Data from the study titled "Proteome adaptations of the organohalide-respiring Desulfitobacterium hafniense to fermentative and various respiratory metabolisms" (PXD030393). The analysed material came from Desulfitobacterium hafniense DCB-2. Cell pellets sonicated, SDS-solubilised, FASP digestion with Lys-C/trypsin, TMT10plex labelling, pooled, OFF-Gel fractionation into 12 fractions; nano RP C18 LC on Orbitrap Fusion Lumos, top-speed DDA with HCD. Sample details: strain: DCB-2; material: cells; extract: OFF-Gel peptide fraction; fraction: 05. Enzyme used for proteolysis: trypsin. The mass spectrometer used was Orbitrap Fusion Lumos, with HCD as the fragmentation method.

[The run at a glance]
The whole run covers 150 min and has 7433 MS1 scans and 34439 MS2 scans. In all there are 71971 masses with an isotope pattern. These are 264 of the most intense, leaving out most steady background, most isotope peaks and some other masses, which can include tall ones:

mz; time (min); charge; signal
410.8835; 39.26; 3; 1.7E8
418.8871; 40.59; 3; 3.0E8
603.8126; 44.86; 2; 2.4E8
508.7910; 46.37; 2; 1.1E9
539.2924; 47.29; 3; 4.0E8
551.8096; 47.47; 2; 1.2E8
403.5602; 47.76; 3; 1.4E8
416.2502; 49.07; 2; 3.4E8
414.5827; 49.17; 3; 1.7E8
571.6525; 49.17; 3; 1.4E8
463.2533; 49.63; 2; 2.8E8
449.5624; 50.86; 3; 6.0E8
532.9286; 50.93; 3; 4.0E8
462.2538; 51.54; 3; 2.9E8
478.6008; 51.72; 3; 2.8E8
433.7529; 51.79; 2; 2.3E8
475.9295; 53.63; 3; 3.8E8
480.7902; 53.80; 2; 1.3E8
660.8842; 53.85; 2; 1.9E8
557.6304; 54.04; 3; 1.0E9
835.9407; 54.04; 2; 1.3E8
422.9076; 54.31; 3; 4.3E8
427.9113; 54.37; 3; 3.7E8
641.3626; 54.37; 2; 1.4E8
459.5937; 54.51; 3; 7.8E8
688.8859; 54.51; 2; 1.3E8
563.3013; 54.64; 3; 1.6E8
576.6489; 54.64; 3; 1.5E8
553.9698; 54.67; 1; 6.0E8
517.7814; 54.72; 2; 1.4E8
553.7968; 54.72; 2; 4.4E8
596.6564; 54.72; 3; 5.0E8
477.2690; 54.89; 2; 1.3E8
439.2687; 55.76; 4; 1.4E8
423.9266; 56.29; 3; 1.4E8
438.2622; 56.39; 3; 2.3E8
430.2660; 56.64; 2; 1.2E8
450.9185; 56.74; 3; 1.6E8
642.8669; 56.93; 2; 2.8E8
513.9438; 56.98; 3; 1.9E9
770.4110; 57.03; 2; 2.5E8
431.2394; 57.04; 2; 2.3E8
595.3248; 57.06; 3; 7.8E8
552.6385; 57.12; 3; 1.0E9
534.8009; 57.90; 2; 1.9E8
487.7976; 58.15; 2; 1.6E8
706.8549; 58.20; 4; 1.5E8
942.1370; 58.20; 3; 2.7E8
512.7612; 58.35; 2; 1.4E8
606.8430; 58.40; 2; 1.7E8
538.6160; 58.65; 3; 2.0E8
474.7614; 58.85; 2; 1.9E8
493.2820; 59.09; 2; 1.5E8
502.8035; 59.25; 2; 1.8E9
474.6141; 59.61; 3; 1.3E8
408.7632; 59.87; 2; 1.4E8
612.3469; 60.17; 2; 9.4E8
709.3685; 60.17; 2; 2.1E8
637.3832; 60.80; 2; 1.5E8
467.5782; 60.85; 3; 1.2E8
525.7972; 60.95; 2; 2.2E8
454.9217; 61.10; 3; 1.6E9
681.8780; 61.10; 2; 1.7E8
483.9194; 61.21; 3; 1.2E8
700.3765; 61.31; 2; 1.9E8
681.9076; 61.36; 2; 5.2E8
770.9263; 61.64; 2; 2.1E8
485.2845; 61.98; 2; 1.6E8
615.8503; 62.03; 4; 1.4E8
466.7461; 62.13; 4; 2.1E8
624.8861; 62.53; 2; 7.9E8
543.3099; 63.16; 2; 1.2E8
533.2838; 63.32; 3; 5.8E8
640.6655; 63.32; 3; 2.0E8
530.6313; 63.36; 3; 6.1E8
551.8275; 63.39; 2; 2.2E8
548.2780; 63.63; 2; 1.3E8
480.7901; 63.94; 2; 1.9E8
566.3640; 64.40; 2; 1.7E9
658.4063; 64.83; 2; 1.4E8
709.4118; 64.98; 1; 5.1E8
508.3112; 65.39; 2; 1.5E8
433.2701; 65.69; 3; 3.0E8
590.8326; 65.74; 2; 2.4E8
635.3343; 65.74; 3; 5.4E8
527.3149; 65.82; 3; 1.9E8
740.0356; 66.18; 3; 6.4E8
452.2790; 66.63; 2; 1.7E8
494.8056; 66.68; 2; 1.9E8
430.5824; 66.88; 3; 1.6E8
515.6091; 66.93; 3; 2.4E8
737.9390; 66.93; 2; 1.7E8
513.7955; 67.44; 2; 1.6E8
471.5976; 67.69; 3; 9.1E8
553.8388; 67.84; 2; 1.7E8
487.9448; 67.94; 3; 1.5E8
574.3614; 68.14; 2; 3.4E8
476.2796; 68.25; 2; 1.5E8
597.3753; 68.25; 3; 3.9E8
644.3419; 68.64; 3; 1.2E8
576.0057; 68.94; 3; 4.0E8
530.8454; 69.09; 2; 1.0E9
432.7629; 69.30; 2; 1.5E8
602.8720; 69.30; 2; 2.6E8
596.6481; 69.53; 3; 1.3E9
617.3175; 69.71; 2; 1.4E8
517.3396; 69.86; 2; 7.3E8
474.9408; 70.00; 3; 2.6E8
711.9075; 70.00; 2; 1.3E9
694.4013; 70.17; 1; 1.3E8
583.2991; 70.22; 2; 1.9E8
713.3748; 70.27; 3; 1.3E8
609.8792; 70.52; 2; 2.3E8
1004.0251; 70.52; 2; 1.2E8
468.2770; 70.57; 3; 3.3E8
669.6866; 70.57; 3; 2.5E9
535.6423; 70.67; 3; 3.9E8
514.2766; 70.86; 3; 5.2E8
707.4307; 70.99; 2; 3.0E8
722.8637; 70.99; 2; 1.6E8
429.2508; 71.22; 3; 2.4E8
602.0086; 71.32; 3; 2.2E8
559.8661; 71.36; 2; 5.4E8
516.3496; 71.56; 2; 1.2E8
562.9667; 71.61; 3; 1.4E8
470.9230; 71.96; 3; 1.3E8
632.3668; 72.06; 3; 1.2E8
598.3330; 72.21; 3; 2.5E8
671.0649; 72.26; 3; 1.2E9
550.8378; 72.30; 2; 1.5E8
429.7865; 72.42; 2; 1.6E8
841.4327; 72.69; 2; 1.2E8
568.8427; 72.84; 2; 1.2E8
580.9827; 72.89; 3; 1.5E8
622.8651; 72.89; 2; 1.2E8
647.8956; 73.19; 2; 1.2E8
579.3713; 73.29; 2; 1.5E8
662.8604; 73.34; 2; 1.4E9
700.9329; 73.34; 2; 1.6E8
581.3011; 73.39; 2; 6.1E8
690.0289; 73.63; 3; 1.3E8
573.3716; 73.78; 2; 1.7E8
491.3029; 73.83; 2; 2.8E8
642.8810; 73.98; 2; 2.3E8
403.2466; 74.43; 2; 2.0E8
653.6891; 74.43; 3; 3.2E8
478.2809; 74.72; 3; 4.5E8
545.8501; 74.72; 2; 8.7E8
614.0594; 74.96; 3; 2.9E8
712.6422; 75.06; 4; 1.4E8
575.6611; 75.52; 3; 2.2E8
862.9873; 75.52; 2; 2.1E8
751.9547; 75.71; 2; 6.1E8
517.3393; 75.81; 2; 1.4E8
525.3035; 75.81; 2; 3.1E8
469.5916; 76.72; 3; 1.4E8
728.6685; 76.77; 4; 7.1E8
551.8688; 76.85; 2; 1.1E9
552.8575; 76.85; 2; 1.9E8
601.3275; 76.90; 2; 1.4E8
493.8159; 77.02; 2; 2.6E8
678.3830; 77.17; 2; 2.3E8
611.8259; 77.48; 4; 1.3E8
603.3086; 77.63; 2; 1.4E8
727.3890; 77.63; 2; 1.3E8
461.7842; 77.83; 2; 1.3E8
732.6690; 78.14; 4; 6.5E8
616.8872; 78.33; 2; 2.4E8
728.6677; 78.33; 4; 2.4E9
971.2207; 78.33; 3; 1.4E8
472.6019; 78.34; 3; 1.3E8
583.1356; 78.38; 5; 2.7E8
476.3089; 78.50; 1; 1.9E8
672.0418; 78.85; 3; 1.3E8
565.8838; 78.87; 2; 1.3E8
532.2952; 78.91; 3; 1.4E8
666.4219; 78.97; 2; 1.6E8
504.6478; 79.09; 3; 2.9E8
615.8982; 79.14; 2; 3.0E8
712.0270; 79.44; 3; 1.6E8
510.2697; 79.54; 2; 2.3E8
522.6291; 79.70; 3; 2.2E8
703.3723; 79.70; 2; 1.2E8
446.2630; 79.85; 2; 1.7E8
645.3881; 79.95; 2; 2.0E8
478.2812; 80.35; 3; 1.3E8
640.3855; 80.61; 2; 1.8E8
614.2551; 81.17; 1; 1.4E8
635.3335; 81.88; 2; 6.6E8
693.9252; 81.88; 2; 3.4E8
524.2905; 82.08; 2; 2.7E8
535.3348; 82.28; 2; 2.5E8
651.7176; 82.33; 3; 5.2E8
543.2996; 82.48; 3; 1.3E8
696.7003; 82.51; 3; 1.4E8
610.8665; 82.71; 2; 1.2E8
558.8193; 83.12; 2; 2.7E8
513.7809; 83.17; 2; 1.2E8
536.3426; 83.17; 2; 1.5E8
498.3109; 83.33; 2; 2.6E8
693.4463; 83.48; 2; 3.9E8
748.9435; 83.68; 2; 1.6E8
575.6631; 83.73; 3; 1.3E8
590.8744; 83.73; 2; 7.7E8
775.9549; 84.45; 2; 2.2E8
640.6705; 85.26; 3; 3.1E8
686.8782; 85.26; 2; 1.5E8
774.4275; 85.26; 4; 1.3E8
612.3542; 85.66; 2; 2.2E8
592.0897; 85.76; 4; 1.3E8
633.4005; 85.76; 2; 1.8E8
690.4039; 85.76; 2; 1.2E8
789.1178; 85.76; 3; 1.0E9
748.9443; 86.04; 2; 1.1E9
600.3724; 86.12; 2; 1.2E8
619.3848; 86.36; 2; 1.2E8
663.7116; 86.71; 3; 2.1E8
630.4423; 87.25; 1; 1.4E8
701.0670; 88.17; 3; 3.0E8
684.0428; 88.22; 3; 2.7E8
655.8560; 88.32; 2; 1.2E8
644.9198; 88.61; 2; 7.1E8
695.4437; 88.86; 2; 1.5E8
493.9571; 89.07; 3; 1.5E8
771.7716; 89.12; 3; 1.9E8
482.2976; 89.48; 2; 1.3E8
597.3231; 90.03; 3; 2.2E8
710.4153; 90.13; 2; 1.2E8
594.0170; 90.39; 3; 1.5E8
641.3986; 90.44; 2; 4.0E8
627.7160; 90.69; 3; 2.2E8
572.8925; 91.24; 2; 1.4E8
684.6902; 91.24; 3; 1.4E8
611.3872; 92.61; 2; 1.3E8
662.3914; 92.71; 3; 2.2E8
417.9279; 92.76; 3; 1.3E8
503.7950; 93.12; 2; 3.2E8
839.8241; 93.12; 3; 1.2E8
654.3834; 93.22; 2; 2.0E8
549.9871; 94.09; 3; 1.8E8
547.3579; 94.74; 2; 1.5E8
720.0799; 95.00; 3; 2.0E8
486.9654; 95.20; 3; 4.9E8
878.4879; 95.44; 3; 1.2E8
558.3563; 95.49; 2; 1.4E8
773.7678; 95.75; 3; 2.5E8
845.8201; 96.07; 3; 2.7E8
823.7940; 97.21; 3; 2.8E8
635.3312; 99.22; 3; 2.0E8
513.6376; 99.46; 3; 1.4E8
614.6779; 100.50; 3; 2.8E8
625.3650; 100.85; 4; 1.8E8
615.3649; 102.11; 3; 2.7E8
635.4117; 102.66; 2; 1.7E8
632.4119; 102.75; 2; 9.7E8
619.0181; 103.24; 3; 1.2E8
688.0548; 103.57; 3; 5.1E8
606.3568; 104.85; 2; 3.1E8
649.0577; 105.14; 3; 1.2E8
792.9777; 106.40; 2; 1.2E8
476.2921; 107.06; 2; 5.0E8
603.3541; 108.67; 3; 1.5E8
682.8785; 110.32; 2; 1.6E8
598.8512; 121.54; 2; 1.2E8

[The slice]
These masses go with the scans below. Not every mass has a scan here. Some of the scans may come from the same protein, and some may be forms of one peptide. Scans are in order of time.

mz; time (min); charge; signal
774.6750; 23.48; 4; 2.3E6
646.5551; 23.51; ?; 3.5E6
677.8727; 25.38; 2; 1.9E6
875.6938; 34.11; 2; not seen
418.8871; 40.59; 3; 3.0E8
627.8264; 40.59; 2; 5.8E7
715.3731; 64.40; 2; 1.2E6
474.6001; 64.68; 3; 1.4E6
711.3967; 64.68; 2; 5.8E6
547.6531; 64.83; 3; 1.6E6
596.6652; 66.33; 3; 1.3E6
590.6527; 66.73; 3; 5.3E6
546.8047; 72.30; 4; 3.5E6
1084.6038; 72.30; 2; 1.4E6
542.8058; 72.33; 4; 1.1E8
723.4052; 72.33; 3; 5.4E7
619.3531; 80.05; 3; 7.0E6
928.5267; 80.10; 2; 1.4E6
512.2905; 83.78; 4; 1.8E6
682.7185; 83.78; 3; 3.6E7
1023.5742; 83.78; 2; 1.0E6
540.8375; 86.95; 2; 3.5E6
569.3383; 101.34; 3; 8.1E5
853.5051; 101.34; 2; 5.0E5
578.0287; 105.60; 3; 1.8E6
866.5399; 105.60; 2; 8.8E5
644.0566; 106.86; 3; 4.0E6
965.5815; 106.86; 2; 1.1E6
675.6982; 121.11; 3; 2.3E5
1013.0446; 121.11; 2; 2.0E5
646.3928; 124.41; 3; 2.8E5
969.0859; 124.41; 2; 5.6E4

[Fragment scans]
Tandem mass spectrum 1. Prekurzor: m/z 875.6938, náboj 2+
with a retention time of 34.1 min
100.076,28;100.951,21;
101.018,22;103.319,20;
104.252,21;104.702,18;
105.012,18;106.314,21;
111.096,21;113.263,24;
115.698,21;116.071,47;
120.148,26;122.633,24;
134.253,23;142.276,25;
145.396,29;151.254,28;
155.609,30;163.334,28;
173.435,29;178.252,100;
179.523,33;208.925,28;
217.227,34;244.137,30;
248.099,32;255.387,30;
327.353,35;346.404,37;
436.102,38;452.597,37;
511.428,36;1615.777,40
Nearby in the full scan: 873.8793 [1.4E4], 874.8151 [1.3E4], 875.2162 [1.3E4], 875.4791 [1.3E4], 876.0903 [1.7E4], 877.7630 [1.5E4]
Identified fragments: none made
Sequences that fit: unidentified

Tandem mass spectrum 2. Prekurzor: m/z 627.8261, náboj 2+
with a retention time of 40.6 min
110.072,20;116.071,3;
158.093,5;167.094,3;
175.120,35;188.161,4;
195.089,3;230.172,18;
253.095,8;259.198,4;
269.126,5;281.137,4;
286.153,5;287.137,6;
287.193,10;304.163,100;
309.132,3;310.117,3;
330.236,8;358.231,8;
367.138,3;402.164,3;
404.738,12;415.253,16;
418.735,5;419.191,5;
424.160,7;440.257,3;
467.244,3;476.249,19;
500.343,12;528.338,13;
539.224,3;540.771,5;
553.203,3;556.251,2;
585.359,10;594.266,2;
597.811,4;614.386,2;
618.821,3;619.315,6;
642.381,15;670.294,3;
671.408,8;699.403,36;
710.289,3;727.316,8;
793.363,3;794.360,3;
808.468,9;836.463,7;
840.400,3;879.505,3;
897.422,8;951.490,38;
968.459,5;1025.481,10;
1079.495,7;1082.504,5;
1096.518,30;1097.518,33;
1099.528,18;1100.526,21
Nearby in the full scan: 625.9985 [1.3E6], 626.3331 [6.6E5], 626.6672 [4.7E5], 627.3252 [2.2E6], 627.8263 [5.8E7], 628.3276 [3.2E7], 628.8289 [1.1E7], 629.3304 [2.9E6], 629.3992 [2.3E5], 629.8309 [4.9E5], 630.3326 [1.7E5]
Identified fragments: immonium H (110.072), y1-NH3 (158.093), internal-GH-CO (167.094), y1 (175.120), internal-GH (195.089), whole tag (230.172), internal-HD (253.095), a1 (259.198), y2-H2O (286.153), y2-NH3 (287.137), b1 (287.193), y2 (304.163), internal-GGGH (309.132), internal-GHD (310.117), a2 (330.236), b2 (358.231), internal-GGHD (367.138), y3-NH3 (402.164), b3 (415.253), b8++ (418.735), y3 (419.191), b9-H2O++ (467.244), b9++ (476.249), a4 (500.343), b4 (528.338), y4-NH3 (539.224), b10++ (540.771), y4 (556.251), b5 (585.359), a6 (614.386), parent-H2O++ (618.821), parent-NH3++ (619.315), b6 (642.381), y6 (670.294), a7 (671.408), b7 (699.403), y7-NH3 (710.289), y7 (727.316), a8 (808.468), b8 (836.463), y8 (840.400), y9 (897.422), b9 (951.490), y10 (968.459)
Sequences that fit:
1. [TMT6plex]-GAGLGGGHDER, probability 99%
Protein: ATP-dependent zinc metalloprotease FtsH (ftsH, B8FZD0)

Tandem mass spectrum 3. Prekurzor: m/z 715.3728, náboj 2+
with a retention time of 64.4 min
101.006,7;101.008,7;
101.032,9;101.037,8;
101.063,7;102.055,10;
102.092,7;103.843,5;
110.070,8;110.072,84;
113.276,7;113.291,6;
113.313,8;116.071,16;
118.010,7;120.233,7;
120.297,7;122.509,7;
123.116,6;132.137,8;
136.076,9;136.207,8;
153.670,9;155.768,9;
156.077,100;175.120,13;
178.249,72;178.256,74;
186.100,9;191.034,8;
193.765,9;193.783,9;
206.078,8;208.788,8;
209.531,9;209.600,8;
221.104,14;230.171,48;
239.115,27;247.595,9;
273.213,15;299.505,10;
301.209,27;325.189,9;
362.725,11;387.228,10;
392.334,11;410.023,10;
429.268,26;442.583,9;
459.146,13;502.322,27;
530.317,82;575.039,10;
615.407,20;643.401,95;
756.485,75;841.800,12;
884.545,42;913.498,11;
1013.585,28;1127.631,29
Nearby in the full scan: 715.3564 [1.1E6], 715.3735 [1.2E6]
Identified fragments: immonium E (102.055), immonium H (110.072), y1 (156.077), whole tag (230.171), y2-CH4SO (239.115), a1 (273.213), b1 (301.209), b2 (429.268), a3 (502.322), b3 (530.317), a4 (615.407), b4 (643.401), b5 (756.485), b6 (884.545), b7 (1013.585), b8 (1127.631)
Sequences that fit:
1. [TMT6plex]-AQTIIQENM[Oxidation]H, probability 99%
Protein: ATP-dependent zinc metalloprotease FtsH (ftsH, B8FZD0)

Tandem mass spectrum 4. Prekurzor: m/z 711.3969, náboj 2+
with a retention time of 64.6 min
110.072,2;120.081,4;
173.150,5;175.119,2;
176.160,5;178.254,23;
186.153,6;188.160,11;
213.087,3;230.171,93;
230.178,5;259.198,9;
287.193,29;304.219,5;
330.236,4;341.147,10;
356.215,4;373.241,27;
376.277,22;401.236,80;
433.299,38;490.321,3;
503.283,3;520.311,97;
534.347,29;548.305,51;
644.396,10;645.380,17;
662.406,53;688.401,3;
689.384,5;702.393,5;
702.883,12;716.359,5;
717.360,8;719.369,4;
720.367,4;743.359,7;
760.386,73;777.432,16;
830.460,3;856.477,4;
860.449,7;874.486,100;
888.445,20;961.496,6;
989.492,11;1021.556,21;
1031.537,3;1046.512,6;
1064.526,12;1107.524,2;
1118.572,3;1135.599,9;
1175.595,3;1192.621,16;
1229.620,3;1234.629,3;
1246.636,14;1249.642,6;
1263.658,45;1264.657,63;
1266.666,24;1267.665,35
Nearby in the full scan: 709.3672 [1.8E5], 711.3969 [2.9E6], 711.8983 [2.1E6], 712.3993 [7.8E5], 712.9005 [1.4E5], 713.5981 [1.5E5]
Identified fragments: immonium F (120.081), internal-PD (213.087), whole tag (230.171), a1 (259.198), b1 (287.193), internal-PDQ (341.147), a2 (373.241), y1 (376.277), b2 (401.236), y2 (433.299), a3 (520.311), y3 (534.347), b3 (548.305), y4-H2O (644.396), y4-NH3 (645.380), y4 (662.406), parent-H2O++ (702.393), parent-NH3++ (702.883), b5-NH3 (743.359), b5 (760.386), y5 (777.432), y6-H2O (856.477), a6 (860.449), y6 (874.486), b6 (888.445), a7 (961.496), b7 (989.492), y7 (1021.556), b8 (1046.512), y8-NH3 (1118.572), y8 (1135.599)
Sequences that fit:
1. [TMT6plex]-GNFPDQTGK[TMT6plex], probability 99%
Protein: Threonine synthase (Dhaf_3053, B8G015)

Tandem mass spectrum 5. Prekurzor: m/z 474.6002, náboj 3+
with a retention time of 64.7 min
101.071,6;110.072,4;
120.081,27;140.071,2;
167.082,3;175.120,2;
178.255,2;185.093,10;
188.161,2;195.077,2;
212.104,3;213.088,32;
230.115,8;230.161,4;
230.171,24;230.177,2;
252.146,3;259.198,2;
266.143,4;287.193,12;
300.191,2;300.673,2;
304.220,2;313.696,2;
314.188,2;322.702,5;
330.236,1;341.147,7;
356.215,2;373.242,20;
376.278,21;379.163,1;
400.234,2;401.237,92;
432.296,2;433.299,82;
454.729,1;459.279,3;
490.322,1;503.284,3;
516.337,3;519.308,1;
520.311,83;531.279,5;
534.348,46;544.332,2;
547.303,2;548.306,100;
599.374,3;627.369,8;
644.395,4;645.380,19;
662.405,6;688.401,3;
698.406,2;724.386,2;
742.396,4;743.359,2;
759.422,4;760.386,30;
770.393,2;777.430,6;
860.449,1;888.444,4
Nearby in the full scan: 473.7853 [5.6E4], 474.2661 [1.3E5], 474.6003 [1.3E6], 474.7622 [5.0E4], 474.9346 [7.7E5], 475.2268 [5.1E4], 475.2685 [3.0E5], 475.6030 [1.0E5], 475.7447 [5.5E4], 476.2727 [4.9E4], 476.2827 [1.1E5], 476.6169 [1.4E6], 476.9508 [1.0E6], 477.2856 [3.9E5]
The same neutral mass as scan 4, at another charge and at about the same time. Recurring here: that scan's b3, b5, b6, y1, y2, y3, y4 and y5.
Identified fragments: immonium Q (101.071), immonium F (120.081), internal-PD-CO (185.093), internal-QT-H2O (212.104), internal-PD (213.088), internal-QT (230.115), whole tag (230.171), a1 (259.198), b1 (287.193), y4-H2O++ (322.702), internal-PDQ (341.147), a2 (373.242), y1 (376.278), b2 (401.237), y2 (433.299), y3-H2O (516.337), a3 (520.311), b3-NH3 (531.279), y3 (534.348), b3 (548.306), y4-H2O (644.395), y4-NH3 (645.380), y4 (662.405), b5-NH3 (743.359), y5-H2O (759.422), b5 (760.386), y5 (777.430), a6 (860.449), b6 (888.444)
Sequences that fit:
1. [TMT6plex]-GNFPDQTGK[TMT6plex], probability 99%
Protein: Threonine synthase (Dhaf_3053, B8G015)

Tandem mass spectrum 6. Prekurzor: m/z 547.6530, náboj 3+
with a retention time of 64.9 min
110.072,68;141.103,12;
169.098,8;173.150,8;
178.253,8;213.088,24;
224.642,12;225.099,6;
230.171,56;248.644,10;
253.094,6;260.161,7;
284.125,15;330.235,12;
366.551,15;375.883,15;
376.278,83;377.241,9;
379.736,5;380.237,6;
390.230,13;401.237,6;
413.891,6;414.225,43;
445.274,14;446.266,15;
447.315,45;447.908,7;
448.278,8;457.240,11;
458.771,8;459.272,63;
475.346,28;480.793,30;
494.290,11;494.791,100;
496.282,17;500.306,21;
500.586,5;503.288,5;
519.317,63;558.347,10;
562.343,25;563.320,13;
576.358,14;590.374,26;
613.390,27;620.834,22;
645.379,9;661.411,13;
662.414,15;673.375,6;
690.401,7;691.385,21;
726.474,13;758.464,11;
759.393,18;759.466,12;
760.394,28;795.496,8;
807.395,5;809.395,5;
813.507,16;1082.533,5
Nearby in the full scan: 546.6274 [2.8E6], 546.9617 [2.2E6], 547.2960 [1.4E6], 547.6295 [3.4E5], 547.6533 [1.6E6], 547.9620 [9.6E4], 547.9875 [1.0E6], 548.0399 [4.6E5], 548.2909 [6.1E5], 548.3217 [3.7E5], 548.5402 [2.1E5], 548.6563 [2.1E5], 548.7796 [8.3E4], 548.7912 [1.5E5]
Identified fragments: immonium H (110.072), whole tag (230.171), y1 (376.278), b2 (401.237), b3 (500.306), y3 (562.343), b4 (613.390), y4-H2O (673.375), y4 (691.385), b5 (726.474), b6-H2O (795.496), b6 (813.507)
Sequences that fit:
1. [TMT6plex]-NGVLLSHEGEK[TMT6plex], probability 99%
Protein: PAS modulated sigma54 specific transcriptional regulator, Fis family (Dhaf_2509, B8FUC3)

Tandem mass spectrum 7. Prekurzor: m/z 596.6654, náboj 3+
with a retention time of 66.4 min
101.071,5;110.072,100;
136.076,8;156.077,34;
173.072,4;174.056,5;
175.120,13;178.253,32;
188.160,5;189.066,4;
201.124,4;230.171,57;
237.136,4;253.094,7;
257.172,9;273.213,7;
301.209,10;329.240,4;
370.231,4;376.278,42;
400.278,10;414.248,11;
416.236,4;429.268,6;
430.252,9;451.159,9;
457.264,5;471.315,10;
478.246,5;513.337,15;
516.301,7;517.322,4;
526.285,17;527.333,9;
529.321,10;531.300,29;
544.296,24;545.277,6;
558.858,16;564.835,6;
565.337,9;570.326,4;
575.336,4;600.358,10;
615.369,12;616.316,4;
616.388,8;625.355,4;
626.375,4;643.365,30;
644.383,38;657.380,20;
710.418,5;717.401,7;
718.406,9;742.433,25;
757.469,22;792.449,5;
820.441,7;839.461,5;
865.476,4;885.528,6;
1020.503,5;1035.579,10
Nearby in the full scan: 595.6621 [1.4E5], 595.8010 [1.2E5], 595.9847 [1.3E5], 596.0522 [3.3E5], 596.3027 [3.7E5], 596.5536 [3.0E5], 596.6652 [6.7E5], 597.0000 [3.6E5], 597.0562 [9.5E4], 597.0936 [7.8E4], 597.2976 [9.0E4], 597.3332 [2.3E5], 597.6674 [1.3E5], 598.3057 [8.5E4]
Identified fragments: immonium Q (101.071), immonium H (110.072), whole tag (230.171), y2++ (257.172), a1 (273.213), b1 (301.209), y1 (376.278), b2 (430.252), internal-Q[Deamidated]TII (457.264), y2 (513.337), b3 (531.300), parent-CH4SO+++ (575.336), a4 (616.388), b4-H2O (626.375), b4 (644.383), y4-CH4SO (710.418), b5 (757.469), y5-CH4SO (839.461), b6 (885.528)
Sequences that fit:
1. [TMT6plex]-AQ[Deamidated]TIIQENM[Oxidation]HK[TMT6plex], probability 98%
Protein: ATP-dependent zinc metalloprotease FtsH (ftsH, B8FZD0)

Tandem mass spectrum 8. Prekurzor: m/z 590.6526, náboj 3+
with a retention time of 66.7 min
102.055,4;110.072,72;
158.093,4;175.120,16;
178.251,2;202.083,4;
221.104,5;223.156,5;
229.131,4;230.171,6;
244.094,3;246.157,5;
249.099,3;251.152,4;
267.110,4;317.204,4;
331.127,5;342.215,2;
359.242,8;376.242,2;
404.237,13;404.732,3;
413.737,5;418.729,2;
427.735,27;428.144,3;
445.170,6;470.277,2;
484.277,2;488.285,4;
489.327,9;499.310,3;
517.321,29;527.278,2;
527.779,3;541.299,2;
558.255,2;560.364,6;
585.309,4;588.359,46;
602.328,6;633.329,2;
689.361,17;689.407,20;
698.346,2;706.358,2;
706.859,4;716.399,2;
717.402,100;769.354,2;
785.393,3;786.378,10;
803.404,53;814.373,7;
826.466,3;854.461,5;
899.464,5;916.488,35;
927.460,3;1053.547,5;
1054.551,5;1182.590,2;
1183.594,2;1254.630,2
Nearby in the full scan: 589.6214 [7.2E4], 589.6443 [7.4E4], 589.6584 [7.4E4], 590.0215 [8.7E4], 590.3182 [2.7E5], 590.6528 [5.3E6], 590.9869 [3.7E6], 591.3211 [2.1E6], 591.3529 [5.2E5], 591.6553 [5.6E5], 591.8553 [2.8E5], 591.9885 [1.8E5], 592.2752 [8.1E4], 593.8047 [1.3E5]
Identified fragments: immonium E (102.055), immonium H (110.072), y1-NH3 (158.093), y1 (175.120), internal-NS (202.083), internal-HL-CO (223.156), y2-NH3 (229.131), whole tag (230.171), internal-NE (244.094), y2 (246.157), internal-EH-H2O (249.099), internal-HL (251.152), internal-EH (267.110), b1 (317.204), internal-SNE (331.127), y3-NH3 (342.215), y3 (359.242), a2 (376.242), b2 (404.237), b6-H2O++ (418.729), b6++ (427.735), internal-NSNE (445.170), y4-H2O (470.277), b7++ (484.277), y4 (488.285), a3 (489.327), b3-H2O (499.310), b3 (517.321), y9++ (527.278), y9++ isotope (527.779), b8++ (541.299), a4 (560.364), b4 (588.359), y5 (602.328), b10-NH3++ (633.329), y6 (689.361), a5 (689.407), b11++ (706.358), b5 (717.402), y7-H2O (785.393), y7-NH3 (786.378), y7 (803.404), a6 (826.466), b6 (854.461), y8-NH3 (899.464), y8 (916.488), y9 (1053.547), y9 isotope (1054.551), y10 (1182.590), y10 isotope (1183.594)
Sequences that fit:
1. [TMT6plex]-SSLAEHLNSNEIAR, probability 99%
Protein: PAS modulated sigma54 specific transcriptional regulator, Fis family (Dhaf_2509, B8FUC3)

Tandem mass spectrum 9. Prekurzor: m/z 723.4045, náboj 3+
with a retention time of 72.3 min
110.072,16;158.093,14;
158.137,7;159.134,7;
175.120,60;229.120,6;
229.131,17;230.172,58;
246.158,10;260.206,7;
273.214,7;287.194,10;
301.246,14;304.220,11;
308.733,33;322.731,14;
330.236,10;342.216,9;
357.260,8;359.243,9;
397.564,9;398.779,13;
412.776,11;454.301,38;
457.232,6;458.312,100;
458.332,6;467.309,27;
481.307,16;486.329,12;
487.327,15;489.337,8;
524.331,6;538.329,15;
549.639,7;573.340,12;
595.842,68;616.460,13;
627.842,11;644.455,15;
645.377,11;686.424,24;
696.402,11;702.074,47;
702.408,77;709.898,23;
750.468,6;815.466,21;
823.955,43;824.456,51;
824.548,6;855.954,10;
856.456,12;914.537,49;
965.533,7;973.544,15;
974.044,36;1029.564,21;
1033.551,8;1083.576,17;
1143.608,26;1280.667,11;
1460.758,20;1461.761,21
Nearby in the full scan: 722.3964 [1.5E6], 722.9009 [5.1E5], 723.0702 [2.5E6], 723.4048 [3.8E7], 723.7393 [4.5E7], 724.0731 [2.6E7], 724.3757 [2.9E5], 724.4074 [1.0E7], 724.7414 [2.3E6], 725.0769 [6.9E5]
Identified fragments: immonium H (110.072), y1-NH3 (158.093), y1 (175.120), y2-NH3 (229.131), whole tag (230.172), y2 (246.158), b1 (287.194), b2++ (322.731), y3-NH3 (342.216), y3 (359.243), internal-DVEL (457.232), y4 (458.312), y5 (573.340), a2 (616.460), b7++ (627.842), b2 (644.455), y6 (686.424), parent-CH4SO+++ (702.074), parent-CH4SO+++ isotope (702.408), y7 (815.466), b4-CH4SO (824.548), b11++ (855.954), b11++ isotope (856.456), y8 (914.537), y9 (1029.564), y10 (1143.608), y11 (1280.667), y13-CH4SO (1460.758), y13-CH4SO isotope (1461.761)
Sequences that fit:
1. [TMT6plex]-GK[TMT6plex]PM[Oxidation]HNDVELDVLAR, probability 99%
Protein: ATP-dependent zinc metalloprotease FtsH (ftsH, B8FZD0)

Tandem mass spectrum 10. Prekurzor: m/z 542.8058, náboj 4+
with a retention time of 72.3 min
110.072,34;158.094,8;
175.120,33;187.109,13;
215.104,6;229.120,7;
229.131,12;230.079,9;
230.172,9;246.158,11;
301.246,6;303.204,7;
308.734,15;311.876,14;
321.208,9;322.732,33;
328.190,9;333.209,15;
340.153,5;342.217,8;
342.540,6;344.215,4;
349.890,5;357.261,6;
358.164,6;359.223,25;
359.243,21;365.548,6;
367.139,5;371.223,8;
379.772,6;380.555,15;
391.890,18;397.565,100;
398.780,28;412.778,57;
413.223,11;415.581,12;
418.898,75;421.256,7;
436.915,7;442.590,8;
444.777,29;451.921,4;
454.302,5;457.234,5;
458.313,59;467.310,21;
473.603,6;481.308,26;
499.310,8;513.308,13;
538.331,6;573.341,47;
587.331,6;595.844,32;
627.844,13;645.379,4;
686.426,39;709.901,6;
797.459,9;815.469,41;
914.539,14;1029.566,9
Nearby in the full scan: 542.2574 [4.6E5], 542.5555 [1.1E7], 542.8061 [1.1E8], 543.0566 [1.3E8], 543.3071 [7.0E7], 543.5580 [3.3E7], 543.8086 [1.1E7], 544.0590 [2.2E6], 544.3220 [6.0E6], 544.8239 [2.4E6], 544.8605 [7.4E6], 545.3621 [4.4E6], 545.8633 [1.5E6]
The same neutral mass as scan 9, in a different charge state and at about the same time. Recurring here: that scan's y2, y3, y4, y5, y6, y7, y8 and y9.
Identified fragments: immonium H (110.072), y1-NH3 (158.094), y1 (175.120), internal-DV-CO (187.109), internal-DV (215.104), internal-VE (229.120), y2-NH3 (229.131), internal-ND (230.079), whole tag (230.172), y2 (246.158), b2++ (322.732), internal-LDV (328.190), internal-ELD-H2O (340.153), y3-NH3 (342.217), b5+++ (342.540), internal-ELD (358.164), y3 (359.243), internal-HND (367.139), b6+++ (380.555), b7+++ (418.898), b4++ (444.777), b8+++ (451.921), internal-DVEL (457.234), y4 (458.313), b5++ (513.308), y5 (573.341), b7++ (627.844), y6 (686.426), y7-H2O (797.459), y7 (815.469), y8 (914.539), y9 (1029.566)
Sequences that fit:
1. [TMT6plex]-GK[TMT6plex]PM[Oxidation]HNDVELDVLAR, probability 99%
Protein: ATP-dependent zinc metalloprotease FtsH (ftsH, B8FZD0)

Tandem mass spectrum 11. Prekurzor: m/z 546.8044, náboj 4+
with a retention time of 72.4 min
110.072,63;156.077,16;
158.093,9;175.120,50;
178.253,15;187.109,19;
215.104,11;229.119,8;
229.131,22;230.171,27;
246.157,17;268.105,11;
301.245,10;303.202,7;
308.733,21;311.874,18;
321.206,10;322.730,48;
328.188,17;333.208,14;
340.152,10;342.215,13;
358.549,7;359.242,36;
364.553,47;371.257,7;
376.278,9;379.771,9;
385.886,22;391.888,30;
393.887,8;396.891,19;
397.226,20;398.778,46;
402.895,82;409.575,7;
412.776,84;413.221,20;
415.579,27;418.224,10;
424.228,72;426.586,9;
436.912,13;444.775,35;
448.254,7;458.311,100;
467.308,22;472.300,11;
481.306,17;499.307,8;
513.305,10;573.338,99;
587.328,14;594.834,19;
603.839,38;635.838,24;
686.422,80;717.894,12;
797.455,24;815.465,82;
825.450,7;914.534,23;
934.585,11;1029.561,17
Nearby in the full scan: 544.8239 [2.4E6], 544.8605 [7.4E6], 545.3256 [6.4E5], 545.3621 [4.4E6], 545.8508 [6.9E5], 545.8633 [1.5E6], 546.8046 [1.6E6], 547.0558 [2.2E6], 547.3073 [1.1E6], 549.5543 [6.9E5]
Relative to scan 10, this peptide measures about 15.99 Da heavier. The peaks in common include scan 10's y2, y3, y4, y5, y6, y7, y8 and y9. Moved by the same mass, divided by the ion's charge: that scan's b6+++ to 385.886, b7++ to 635.838, b7+++ to 424.228.
Identified fragments: immonium H (110.072), y1-NH3 (158.093), y1 (175.120), internal-DV-CO (187.109), internal-DV (215.104), internal-VE (229.119), y2-NH3 (229.131), whole tag (230.171), y2 (246.157), internal-H[Oxidation]N (268.105), b2++ (322.730), internal-LDV (328.188), y3-NH3 (342.215), y3 (359.242), b3++ (371.257), b6+++ (385.886), b7+++ (424.228), b4++ (444.775), y4 (458.311), y5 (573.338), b7++ (635.838), y6 (686.422), y7-H2O (797.455), y7 (815.465), y8 (914.534), y9 (1029.561)
Sequences that fit:
1. [TMT6plex]-GK[TMT6plex]PM[Oxidation]H[Oxidation]NDVELDVLAR, probability 65%
Protein: ATP-dependent zinc metalloprotease FtsH (ftsH, B8FZD0), if the peptide is right

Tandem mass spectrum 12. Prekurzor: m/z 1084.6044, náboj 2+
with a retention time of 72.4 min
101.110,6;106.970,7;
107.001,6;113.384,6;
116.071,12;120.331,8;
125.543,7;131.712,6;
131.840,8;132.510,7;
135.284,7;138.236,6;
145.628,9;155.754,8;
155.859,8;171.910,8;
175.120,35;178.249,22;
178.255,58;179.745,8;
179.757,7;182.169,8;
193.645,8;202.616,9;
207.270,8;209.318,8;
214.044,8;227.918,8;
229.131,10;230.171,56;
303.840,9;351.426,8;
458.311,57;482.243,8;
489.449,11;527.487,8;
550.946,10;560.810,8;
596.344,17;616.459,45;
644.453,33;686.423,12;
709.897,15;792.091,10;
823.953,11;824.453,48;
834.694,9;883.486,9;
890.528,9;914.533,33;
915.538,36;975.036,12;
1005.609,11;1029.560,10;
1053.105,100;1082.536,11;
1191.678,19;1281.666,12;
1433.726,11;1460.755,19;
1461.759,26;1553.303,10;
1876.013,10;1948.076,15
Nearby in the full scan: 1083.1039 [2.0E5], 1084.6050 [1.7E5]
The same neutral mass as scan 10, in a different charge state and at about the same time. The peaks in common include scan 10's y1, y4, y6, y8 and y9.
Identified fragments: y1 (175.120), y2-NH3 (229.131), whole tag (230.171), y4 (458.311), a2 (616.459), b2 (644.453), y6 (686.423), y8 (914.533), y8 isotope (915.538), y9 (1029.560), y13-CH4SO (1460.755), y13-CH4SO isotope (1461.759)
Sequences that fit:
1. [TMT6plex]-GK[TMT6plex]PM[Oxidation]HNDVELDVLAR, probability 90%
Protein: ATP-dependent zinc metalloprotease FtsH (ftsH, B8FZD0)

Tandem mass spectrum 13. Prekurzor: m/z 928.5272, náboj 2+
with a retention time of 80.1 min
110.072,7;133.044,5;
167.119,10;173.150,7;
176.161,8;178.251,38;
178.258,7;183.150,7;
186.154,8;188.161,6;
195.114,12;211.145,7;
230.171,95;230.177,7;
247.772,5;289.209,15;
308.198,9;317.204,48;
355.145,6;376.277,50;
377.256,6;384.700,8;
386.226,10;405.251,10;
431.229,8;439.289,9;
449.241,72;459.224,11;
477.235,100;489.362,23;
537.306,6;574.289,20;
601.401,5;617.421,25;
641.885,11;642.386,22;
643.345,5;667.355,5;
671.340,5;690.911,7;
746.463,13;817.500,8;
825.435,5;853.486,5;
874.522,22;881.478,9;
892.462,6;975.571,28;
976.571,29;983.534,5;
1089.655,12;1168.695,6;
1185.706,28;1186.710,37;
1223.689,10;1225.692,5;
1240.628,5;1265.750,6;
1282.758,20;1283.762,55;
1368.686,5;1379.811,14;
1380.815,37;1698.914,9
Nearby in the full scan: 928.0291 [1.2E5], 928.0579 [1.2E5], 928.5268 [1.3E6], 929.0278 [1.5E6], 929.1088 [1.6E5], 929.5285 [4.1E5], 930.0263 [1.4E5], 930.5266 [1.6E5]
Identified fragments: immonium C(cam) (133.044), internal-PP-CO (167.119), internal-PI-CO (183.150), internal-PP (195.114), internal-PI (211.145), whole tag (230.171), a1 (289.209), internal-PPI (308.198), b1 (317.204), internal-C[Carbamidomethyl]PP (355.145), y1 (376.277), internal-PPPI (405.251), a2 (449.241), b2-H2O (459.224), b2 (477.235), y2 (489.362), internal-PPITGA (537.306), b3 (574.289), y3 (617.421), y10++ (641.885), a4 (643.345), b4 (671.340), y4 (746.463), y5 (817.500), a6 (853.486), y6 (874.522), b6 (881.478), y7 (975.571), y7 isotope (976.571), y9 (1185.706), y9 isotope (1186.710), y10 (1282.758), y11 (1379.811)
Sequences that fit:
1. [TMT6plex]-SC[Carbamidomethyl]PPPITGAEQLK[TMT6plex], probability 99%
Protein: 2-hydroxyglutaryl-CoA dehydratase D-component (Dhaf_3912, B8FSD9)

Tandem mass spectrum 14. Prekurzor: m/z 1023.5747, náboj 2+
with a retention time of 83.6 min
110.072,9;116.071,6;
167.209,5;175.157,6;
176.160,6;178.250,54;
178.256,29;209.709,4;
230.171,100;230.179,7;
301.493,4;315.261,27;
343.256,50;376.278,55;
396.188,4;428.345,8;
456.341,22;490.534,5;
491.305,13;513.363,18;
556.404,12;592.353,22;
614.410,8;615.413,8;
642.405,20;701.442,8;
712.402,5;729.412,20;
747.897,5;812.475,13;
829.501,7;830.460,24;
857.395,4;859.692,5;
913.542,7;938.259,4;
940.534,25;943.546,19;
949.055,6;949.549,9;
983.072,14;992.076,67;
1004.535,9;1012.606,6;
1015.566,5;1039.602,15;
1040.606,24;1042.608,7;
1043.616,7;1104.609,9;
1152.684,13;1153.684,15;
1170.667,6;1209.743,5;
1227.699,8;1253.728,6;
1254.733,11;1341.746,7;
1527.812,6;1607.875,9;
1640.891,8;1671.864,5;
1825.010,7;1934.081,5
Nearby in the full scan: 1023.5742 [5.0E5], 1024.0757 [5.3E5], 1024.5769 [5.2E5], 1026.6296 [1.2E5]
Identified fragments: immonium H (110.072), whole tag (230.171), a1 (315.261), b1 (343.256), y1 (376.278), a2 (428.345), b2 (456.341), y2 (491.305), b3 (513.363), y3 (592.353), a4 (614.410), b4 (642.405), y4 (729.412), b6-CH4SO (812.475), y5 (830.460), b7-CH4SO (940.534), y6 (943.546), b7 (1004.535), b8-CH4SO (1039.602), y7 (1042.608), y7 isotope (1043.616), b9-CH4SO (1152.684), b9-CH4SO isotope (1153.684), y8 (1170.667)
Sequences that fit:
1. [TMT6plex]-LLGESM[Oxidation]QVLTHTDK[TMT6plex], probability 99%
Protein: Threonine synthase (Dhaf_3053, B8G015)

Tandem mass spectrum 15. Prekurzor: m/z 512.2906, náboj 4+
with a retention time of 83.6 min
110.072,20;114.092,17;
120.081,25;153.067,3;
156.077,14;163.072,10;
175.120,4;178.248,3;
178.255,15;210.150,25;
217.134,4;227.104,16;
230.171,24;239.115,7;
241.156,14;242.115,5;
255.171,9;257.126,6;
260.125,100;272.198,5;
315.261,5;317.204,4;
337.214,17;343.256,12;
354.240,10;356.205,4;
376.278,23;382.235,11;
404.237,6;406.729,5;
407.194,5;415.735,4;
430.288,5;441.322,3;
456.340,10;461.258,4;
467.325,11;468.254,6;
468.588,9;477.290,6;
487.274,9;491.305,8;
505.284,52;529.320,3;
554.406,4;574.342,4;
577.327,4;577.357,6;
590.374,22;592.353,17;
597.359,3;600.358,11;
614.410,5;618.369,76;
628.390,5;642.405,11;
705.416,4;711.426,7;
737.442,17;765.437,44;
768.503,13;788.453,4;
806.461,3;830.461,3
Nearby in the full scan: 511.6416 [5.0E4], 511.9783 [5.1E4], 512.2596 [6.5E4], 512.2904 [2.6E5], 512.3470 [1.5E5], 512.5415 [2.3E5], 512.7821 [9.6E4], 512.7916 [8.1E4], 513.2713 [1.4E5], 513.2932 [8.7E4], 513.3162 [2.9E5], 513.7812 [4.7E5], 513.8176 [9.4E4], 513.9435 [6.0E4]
Same neutral mass as scan 14, at another charge and at about the same time. The peaks in common include scan 14's b1, b2, b4, y1, y2, y3 and y5.
Identified fragments: immonium H (110.072), whole tag (230.171), a1 (315.261), b1 (343.256), y4-H2O++ (356.205), y1 (376.278), y5-H2O++ (406.729), y5++ (415.735), b2 (456.340), y2 (491.305), y3-H2O (574.342), y8-NH3++ (577.327), y3 (592.353), a4 (614.410), b4 (642.405), b5-H2O (711.426), y5 (830.461)
Sequences that fit:
1. [TMT6plex]-LLGESM[Oxidation]QVLTHTDK[TMT6plex], probability 99%
Protein: Threonine synthase (Dhaf_3053, B8G015)

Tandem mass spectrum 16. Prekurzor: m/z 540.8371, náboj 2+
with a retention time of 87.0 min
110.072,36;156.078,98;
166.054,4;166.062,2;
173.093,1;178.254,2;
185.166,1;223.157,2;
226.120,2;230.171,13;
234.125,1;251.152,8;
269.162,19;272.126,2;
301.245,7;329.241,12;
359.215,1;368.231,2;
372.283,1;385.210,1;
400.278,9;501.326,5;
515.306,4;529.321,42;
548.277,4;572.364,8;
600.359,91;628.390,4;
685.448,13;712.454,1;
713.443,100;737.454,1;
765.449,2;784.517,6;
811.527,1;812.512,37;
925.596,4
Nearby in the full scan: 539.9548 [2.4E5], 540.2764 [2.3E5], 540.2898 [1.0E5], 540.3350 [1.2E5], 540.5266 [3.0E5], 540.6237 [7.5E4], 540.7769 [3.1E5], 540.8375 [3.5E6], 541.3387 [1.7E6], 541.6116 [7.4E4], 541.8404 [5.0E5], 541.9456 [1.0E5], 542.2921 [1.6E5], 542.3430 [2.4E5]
Identified fragments: immonium H (110.072), y1 (156.078), whole tag (230.171), y2-H2O (251.152), y2 (269.162), internal-AEA (272.126), a1 (301.245), b1 (329.241), y3 (368.231), a2 (372.283), internal-AEAL (385.210), b2 (400.278), a3 (501.326), b3 (529.321), a4 (572.364), b4 (600.359), a5 (685.448), b5 (713.443), a6 (784.517), b6 (812.512), b7 (925.596)
Sequences that fit:
1. [TMT6plex]-VAEALVLH, probability 99%
Protein: ATP-dependent zinc metalloprotease FtsH (ftsH, B8FZD0)

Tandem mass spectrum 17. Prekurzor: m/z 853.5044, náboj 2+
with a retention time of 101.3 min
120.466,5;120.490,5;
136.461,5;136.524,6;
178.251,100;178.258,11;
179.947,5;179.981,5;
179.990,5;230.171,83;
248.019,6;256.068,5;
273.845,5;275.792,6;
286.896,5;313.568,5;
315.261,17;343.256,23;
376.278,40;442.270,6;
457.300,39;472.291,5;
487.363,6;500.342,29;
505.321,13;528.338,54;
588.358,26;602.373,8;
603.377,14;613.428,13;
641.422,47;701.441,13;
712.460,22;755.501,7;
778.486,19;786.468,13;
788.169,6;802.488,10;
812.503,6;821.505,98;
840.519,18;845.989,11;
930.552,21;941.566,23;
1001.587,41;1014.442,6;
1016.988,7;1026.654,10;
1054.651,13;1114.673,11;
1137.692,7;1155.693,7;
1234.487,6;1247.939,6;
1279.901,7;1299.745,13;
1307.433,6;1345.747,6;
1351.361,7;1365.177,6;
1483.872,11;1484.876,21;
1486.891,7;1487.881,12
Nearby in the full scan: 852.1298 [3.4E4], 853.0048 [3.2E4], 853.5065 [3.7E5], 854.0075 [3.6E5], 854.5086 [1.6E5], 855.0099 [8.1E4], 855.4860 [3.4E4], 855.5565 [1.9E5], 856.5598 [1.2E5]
Identified fragments: whole tag (230.171), a1 (315.261), b1 (343.256), y1 (376.278), b2 (457.300), a3 (500.342), y2 (505.321), b3 (528.338), y3-CH4SO (588.358), a4 (613.428), b4 (641.422), y4-CH4SO (701.441), b5 (712.460), y5-CH4SO (802.488), parent-CH4SO++ (821.505), b6 (840.519), y6-CH4SO (930.552), b7 (941.566), y7-CH4SO (1001.587), a8 (1026.654), b8 (1054.651), y8-CH4SO (1114.673), b9-CH4SO (1137.692), y10-H2O (1345.747)
Sequences that fit:
1. [TMT6plex]-LNAIAQTLM[Oxidation]EK[TMT6plex], probability 99%
Protein: ATP-dependent zinc metalloprotease FtsH (ftsH, B8FZD0)

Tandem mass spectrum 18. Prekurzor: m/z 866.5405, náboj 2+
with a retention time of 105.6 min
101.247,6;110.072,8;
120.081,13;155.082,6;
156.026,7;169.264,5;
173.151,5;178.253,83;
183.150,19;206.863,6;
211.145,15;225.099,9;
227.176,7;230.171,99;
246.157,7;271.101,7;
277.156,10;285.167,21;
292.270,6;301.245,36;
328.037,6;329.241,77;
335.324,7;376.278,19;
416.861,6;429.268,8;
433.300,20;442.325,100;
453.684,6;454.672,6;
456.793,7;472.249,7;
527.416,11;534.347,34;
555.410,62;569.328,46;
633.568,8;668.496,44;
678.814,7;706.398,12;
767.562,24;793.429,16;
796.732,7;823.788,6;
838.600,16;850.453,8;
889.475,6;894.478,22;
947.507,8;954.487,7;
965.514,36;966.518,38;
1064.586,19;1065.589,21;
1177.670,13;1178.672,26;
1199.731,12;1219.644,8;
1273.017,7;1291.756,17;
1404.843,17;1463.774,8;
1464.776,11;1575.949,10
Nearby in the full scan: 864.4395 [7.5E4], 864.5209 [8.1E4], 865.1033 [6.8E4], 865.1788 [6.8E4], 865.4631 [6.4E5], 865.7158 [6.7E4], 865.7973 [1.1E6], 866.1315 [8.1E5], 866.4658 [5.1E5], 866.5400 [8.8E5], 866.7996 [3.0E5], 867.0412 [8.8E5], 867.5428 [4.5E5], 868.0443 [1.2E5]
Identified fragments: internal-LI (227.176), whole tag (230.171), a1 (301.245), b1 (329.241), y1 (376.278), y2 (433.300), b2 (442.325), a3 (527.416), y3 (534.347), b3 (555.410), b4 (668.496), y5 (706.398), b5 (767.562), y6 (793.429), b6 (838.600), y7 (894.478), y8-H2O (947.507), y8 (965.514), y8 isotope (966.518), y9 (1064.586), y9 isotope (1065.589), y10 (1177.670)
Sequences that fit:
1. [TMT6plex]-VLILVATSGDTGK[TMT6plex], probability 99%
Protein: Threonine synthase (Dhaf_3053, B8G015)

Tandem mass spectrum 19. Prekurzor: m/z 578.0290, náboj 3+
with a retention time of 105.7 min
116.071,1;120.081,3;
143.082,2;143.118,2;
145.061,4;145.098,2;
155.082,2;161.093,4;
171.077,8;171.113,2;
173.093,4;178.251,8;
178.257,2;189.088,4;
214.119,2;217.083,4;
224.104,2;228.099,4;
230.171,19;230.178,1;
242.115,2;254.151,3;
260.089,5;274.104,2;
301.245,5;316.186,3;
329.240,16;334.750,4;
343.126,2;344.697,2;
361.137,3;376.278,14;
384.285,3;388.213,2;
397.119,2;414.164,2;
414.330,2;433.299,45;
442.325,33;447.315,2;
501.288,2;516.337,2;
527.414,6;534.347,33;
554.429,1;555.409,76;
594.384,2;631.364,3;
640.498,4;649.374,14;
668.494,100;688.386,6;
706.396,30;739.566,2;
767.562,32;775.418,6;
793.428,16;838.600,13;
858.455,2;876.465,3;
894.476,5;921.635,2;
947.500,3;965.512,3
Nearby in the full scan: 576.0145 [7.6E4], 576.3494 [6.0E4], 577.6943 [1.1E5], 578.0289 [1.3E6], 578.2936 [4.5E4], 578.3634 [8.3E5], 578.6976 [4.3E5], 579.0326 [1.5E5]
Same neutral mass as scan 18, at another charge and at about the same time. The peaks in common include scan 18's b6, y1, y2, y3, y5, y6, y7 and y8.
Identified fragments: internal-VA-CO (143.118), internal-SG (145.061), internal-AT-CO (145.098), internal-AT-H2O (155.082), internal-TS-CO (161.093), internal-TS-H2O (171.077), internal-VA (171.113), internal-AT (173.093), internal-TS (189.088), internal-DT (217.083), whole tag (230.171), internal-SGD (260.089), internal-GDT (274.104), a1 (301.245), y4-H2O++ (316.186), b1 (329.240), y5-H2O++ (344.697), internal-TSGD (361.137), y1 (376.278), y6-H2O++ (388.213), a2 (414.330), y2 (433.299), b2 (442.325), y3-H2O (516.337), a3 (527.414), y3 (534.347), b3 (555.409), y4-H2O (631.364), a4 (640.498), y4 (649.374), b4 (668.494), y5-H2O (688.386), y5 (706.396), a5 (739.566), b5 (767.562), y6-H2O (775.418), y6 (793.428), b6 (838.600), y7-H2O (876.465), y7 (894.476), b7-H2O (921.635), y8-H2O (947.500), y8 (965.512)
Sequences that fit:
1. [TMT6plex]-VLILVATSGDTGK[TMT6plex], probability 99%
Protein: Threonine synthase (Dhaf_3053, B8G015)

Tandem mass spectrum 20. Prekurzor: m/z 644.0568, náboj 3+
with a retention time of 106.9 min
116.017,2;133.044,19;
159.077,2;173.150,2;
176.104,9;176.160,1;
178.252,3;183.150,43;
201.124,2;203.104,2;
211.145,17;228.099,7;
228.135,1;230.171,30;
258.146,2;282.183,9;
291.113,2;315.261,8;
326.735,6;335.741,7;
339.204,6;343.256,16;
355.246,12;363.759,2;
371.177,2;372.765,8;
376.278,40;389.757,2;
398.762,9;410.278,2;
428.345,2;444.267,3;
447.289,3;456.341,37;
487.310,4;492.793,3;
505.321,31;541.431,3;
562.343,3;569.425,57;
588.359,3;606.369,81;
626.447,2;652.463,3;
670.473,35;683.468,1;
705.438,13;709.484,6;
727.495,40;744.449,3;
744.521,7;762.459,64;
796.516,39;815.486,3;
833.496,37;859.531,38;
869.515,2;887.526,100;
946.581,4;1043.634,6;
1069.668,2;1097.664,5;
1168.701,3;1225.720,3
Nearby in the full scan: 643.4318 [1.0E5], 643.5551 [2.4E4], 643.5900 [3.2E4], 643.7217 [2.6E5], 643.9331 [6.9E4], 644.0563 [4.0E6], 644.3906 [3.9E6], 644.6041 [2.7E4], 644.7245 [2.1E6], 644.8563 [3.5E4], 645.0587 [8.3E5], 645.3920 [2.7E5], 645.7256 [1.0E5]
Identified fragments: immonium C(cam) (133.044), internal-TG (159.077), internal-PL-CO (183.150), internal-VT (201.124), internal-PL (211.145), internal-AGV (228.135), whole tag (230.171), internal-GVT (258.146), internal-PLA (282.183), a1 (315.261), internal-PLAG (339.204), b1 (343.256), internal-C[Carbamidomethyl]PL (371.177), y1 (376.278), a2 (428.345), b2 (456.341), y2-H2O (487.310), y2 (505.321), a3 (541.431), b3 (569.425), y3-H2O (588.359), y3 (606.369), b4-H2O (652.463), b4 (670.473), y4 (705.438), b5-H2O (709.484), b5 (727.495), y5-H2O (744.449), y5 (762.459), y6-H2O (815.486), y6 (833.496), a6 (859.531), b6-H2O (869.515), b6 (887.526), y7 (946.581), y8 (1043.634), a8 (1069.668), b8 (1097.664), b9 (1168.701), b10 (1225.720)
Sequences that fit:
1. [TMT6plex]-ILITGC[Carbamidomethyl]PLAGVTEK[TMT6plex], probability 99%
Protein: 2-hydroxyglutaryl-CoA dehydratase D-component (Dhaf_3912, B8FSD9)

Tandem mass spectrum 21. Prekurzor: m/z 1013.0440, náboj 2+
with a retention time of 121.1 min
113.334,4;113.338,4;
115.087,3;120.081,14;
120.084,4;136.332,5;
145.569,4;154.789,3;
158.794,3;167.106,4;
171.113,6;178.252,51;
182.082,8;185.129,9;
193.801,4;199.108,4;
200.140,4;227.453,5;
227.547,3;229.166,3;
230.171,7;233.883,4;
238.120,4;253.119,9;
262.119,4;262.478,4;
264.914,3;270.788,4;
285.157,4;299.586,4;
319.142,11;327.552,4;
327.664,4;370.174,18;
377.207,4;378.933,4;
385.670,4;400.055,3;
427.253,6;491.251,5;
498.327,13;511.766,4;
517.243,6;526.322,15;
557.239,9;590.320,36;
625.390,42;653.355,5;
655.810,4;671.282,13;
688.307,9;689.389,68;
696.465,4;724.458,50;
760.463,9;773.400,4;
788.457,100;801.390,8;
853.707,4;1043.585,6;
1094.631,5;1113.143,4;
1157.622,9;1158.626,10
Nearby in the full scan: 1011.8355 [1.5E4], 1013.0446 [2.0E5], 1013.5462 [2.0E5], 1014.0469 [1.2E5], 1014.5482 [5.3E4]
Identified fragments: immonium F (120.081), y1 (182.082), whole tag (230.171), y2 (253.119), internal-GNI (285.157), internal-GNF (319.142), internal-PTGN (370.174), b1 (377.207), b2-CH4SO (427.253), b2 (491.251), internal-PTGNF (517.243), b3-CH4SO (526.322), b3 (590.320), b4-CH4SO (625.390), b4 (689.389), b5-CH4SO (724.458), a5 (760.463), b5 (788.457), b8 (1043.585), b9 (1157.622), b9 isotope (1158.626)
Sequences that fit:
1. [TMT6plex]-M[Oxidation]NVVVPTGNFGNILAAY, probability 99%
Protein: Threonine synthase (Dhaf_3053, B8G015)

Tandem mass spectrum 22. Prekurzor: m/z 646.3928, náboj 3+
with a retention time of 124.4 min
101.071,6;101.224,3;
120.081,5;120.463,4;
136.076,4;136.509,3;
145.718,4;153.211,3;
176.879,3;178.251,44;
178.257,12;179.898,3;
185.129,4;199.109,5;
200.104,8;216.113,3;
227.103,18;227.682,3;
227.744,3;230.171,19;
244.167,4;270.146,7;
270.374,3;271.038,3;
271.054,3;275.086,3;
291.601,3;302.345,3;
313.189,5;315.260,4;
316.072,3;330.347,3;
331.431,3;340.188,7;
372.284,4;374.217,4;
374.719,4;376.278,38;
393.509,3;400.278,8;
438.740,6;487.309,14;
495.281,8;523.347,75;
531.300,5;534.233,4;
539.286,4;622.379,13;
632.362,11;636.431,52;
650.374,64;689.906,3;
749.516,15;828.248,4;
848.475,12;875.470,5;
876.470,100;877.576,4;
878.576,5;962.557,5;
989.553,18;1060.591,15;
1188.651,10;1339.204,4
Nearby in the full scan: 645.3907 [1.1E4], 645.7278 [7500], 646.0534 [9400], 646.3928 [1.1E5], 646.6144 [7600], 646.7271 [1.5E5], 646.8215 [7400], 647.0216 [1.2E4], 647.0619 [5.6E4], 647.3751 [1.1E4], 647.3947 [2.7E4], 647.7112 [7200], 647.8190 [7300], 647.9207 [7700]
Identified fragments: immonium Q (101.071), immonium F (120.081), immonium Y (136.076), internal-LA (185.129), internal-PE-CO (199.109), internal-AQ (200.104), internal-PE (227.103), whole tag (230.171), internal-LAQ (313.189), internal-PEL (340.188), a2 (372.284), y1 (376.278), b2 (400.278), b3 (487.309), y2 (523.347), internal-PELAQ (539.286), a4 (622.379), b4-H2O (632.362), y3 (636.431), b4 (650.374), y4 (749.516), a6 (848.475), b6 (876.470), y5 (877.576), b7 (989.553), b8 (1060.591), b9 (1188.651)
Sequences that fit:
1. [TMT6plex]-GISYPELAQLIFK[TMT6plex], probability 99%
Protein: Threonine synthase (Dhaf_3053, B8G015)

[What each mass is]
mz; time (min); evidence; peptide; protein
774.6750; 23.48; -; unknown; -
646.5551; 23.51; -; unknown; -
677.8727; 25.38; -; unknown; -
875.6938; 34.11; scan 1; unknown; -
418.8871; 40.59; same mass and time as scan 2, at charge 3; [TMT6plex]-GAGLGGGHDER; ftsH
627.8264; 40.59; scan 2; [TMT6plex]-GAGLGGGHDER; ftsH
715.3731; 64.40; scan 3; [TMT6plex]-AQTIIQENM[Oxidation]H; ftsH
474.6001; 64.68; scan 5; [TMT6plex]-GNFPDQTGK[TMT6plex]; Threonine synthase (B8G015)
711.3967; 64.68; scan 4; [TMT6plex]-GNFPDQTGK[TMT6plex]; Threonine synthase (B8G015)
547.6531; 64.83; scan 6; [TMT6plex]-NGVLLSHEGEK[TMT6plex]; PAS modulated sigma54 specific transcriptional regulator, Fis family (B8FUC3)
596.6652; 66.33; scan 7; [TMT6plex]-AQ[Deamidated]TIIQENM[Oxidation]HK[TMT6plex]; ftsH
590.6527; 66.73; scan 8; [TMT6plex]-SSLAEHLNSNEIAR; PAS modulated sigma54 specific transcriptional regulator, Fis family (B8FUC3)
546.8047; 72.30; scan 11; [TMT6plex]-GK[TMT6plex]PM[Oxidation]H[Oxidation]NDVELDVLAR (uncertain); ftsH, if the peptide is right
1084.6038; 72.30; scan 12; [TMT6plex]-GK[TMT6plex]PM[Oxidation]HNDVELDVLAR; ftsH
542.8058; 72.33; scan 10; [TMT6plex]-GK[TMT6plex]PM[Oxidation]HNDVELDVLAR; ftsH
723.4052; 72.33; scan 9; [TMT6plex]-GK[TMT6plex]PM[Oxidation]HNDVELDVLAR; ftsH
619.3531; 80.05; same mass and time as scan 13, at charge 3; [TMT6plex]-SC[Carbamidomethyl]PPPITGAEQLK[TMT6plex]; 2-hydroxyglutaryl-CoA dehydratase D-component (B8FSD9)
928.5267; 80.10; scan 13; [TMT6plex]-SC[Carbamidomethyl]PPPITGAEQLK[TMT6plex]; 2-hydroxyglutaryl-CoA dehydratase D-component (B8FSD9)
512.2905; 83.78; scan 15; [TMT6plex]-LLGESM[Oxidation]QVLTHTDK[TMT6plex]; Threonine synthase (B8G015)
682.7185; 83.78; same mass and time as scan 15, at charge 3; [TMT6plex]-LLGESM[Oxidation]QVLTHTDK[TMT6plex]; Threonine synthase (B8G015)
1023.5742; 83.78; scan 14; [TMT6plex]-LLGESM[Oxidation]QVLTHTDK[TMT6plex]; Threonine synthase (B8G015)
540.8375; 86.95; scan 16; [TMT6plex]-VAEALVLH; ftsH
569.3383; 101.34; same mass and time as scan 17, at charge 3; [TMT6plex]-LNAIAQTLM[Oxidation]EK[TMT6plex]; ftsH
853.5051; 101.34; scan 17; [TMT6plex]-LNAIAQTLM[Oxidation]EK[TMT6plex]; ftsH
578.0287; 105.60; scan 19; [TMT6plex]-VLILVATSGDTGK[TMT6plex]; Threonine synthase (B8G015)
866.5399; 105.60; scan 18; [TMT6plex]-VLILVATSGDTGK[TMT6plex]; Threonine synthase (B8G015)
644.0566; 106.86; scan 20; [TMT6plex]-ILITGC[Carbamidomethyl]PLAGVTEK[TMT6plex]; 2-hydroxyglutaryl-CoA dehydratase D-component (B8FSD9)
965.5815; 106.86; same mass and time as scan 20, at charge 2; [TMT6plex]-ILITGC[Carbamidomethyl]PLAGVTEK[TMT6plex]; 2-hydroxyglutaryl-CoA dehydratase D-component (B8FSD9)
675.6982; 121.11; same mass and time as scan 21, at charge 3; [TMT6plex]-M[Oxidation]NVVVPTGNFGNILAAY; Threonine synthase (B8G015)
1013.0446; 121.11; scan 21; [TMT6plex]-M[Oxidation]NVVVPTGNFGNILAAY; Threonine synthase (B8G015)
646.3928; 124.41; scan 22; [TMT6plex]-GISYPELAQLIFK[TMT6plex]; Threonine synthase (B8G015)
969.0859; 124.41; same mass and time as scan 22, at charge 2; [TMT6plex]-GISYPELAQLIFK[TMT6plex]; Threonine synthase (B8G015)

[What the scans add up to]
- Scans 2, 3, 7, 9, 10, 12, 16 and 17: 6 peptides of ATP-dependent zinc metalloprotease FtsH (ftsH, B8FZD0). These scans cover residues 266-276, 342-356, 479-486 and 563-584 of its 657 residues. Scan 11 may belong here too.
- Scans 4, 5, 14, 15, 18, 19, 21 and 22: 5 peptides of Threonine synthase (Dhaf_3053, B8G015). These scans cover residues 8-16, 45-57, 118-144 and 256-272 of its 494 residues.
- Scans 6 and 8: 2 peptides of PAS modulated sigma54 specific transcriptional regulator, Fis family (Dhaf_2509, B8FUC3). These scans cover residues 66-79 and 116-126 of its 696 residues.
- Scans 13 and 20: 2 peptides of 2-hydroxyglutaryl-CoA dehydratase D-component (Dhaf_3912, B8FSD9). These scans cover residues 188-200 and 243-256 of its 384 residues.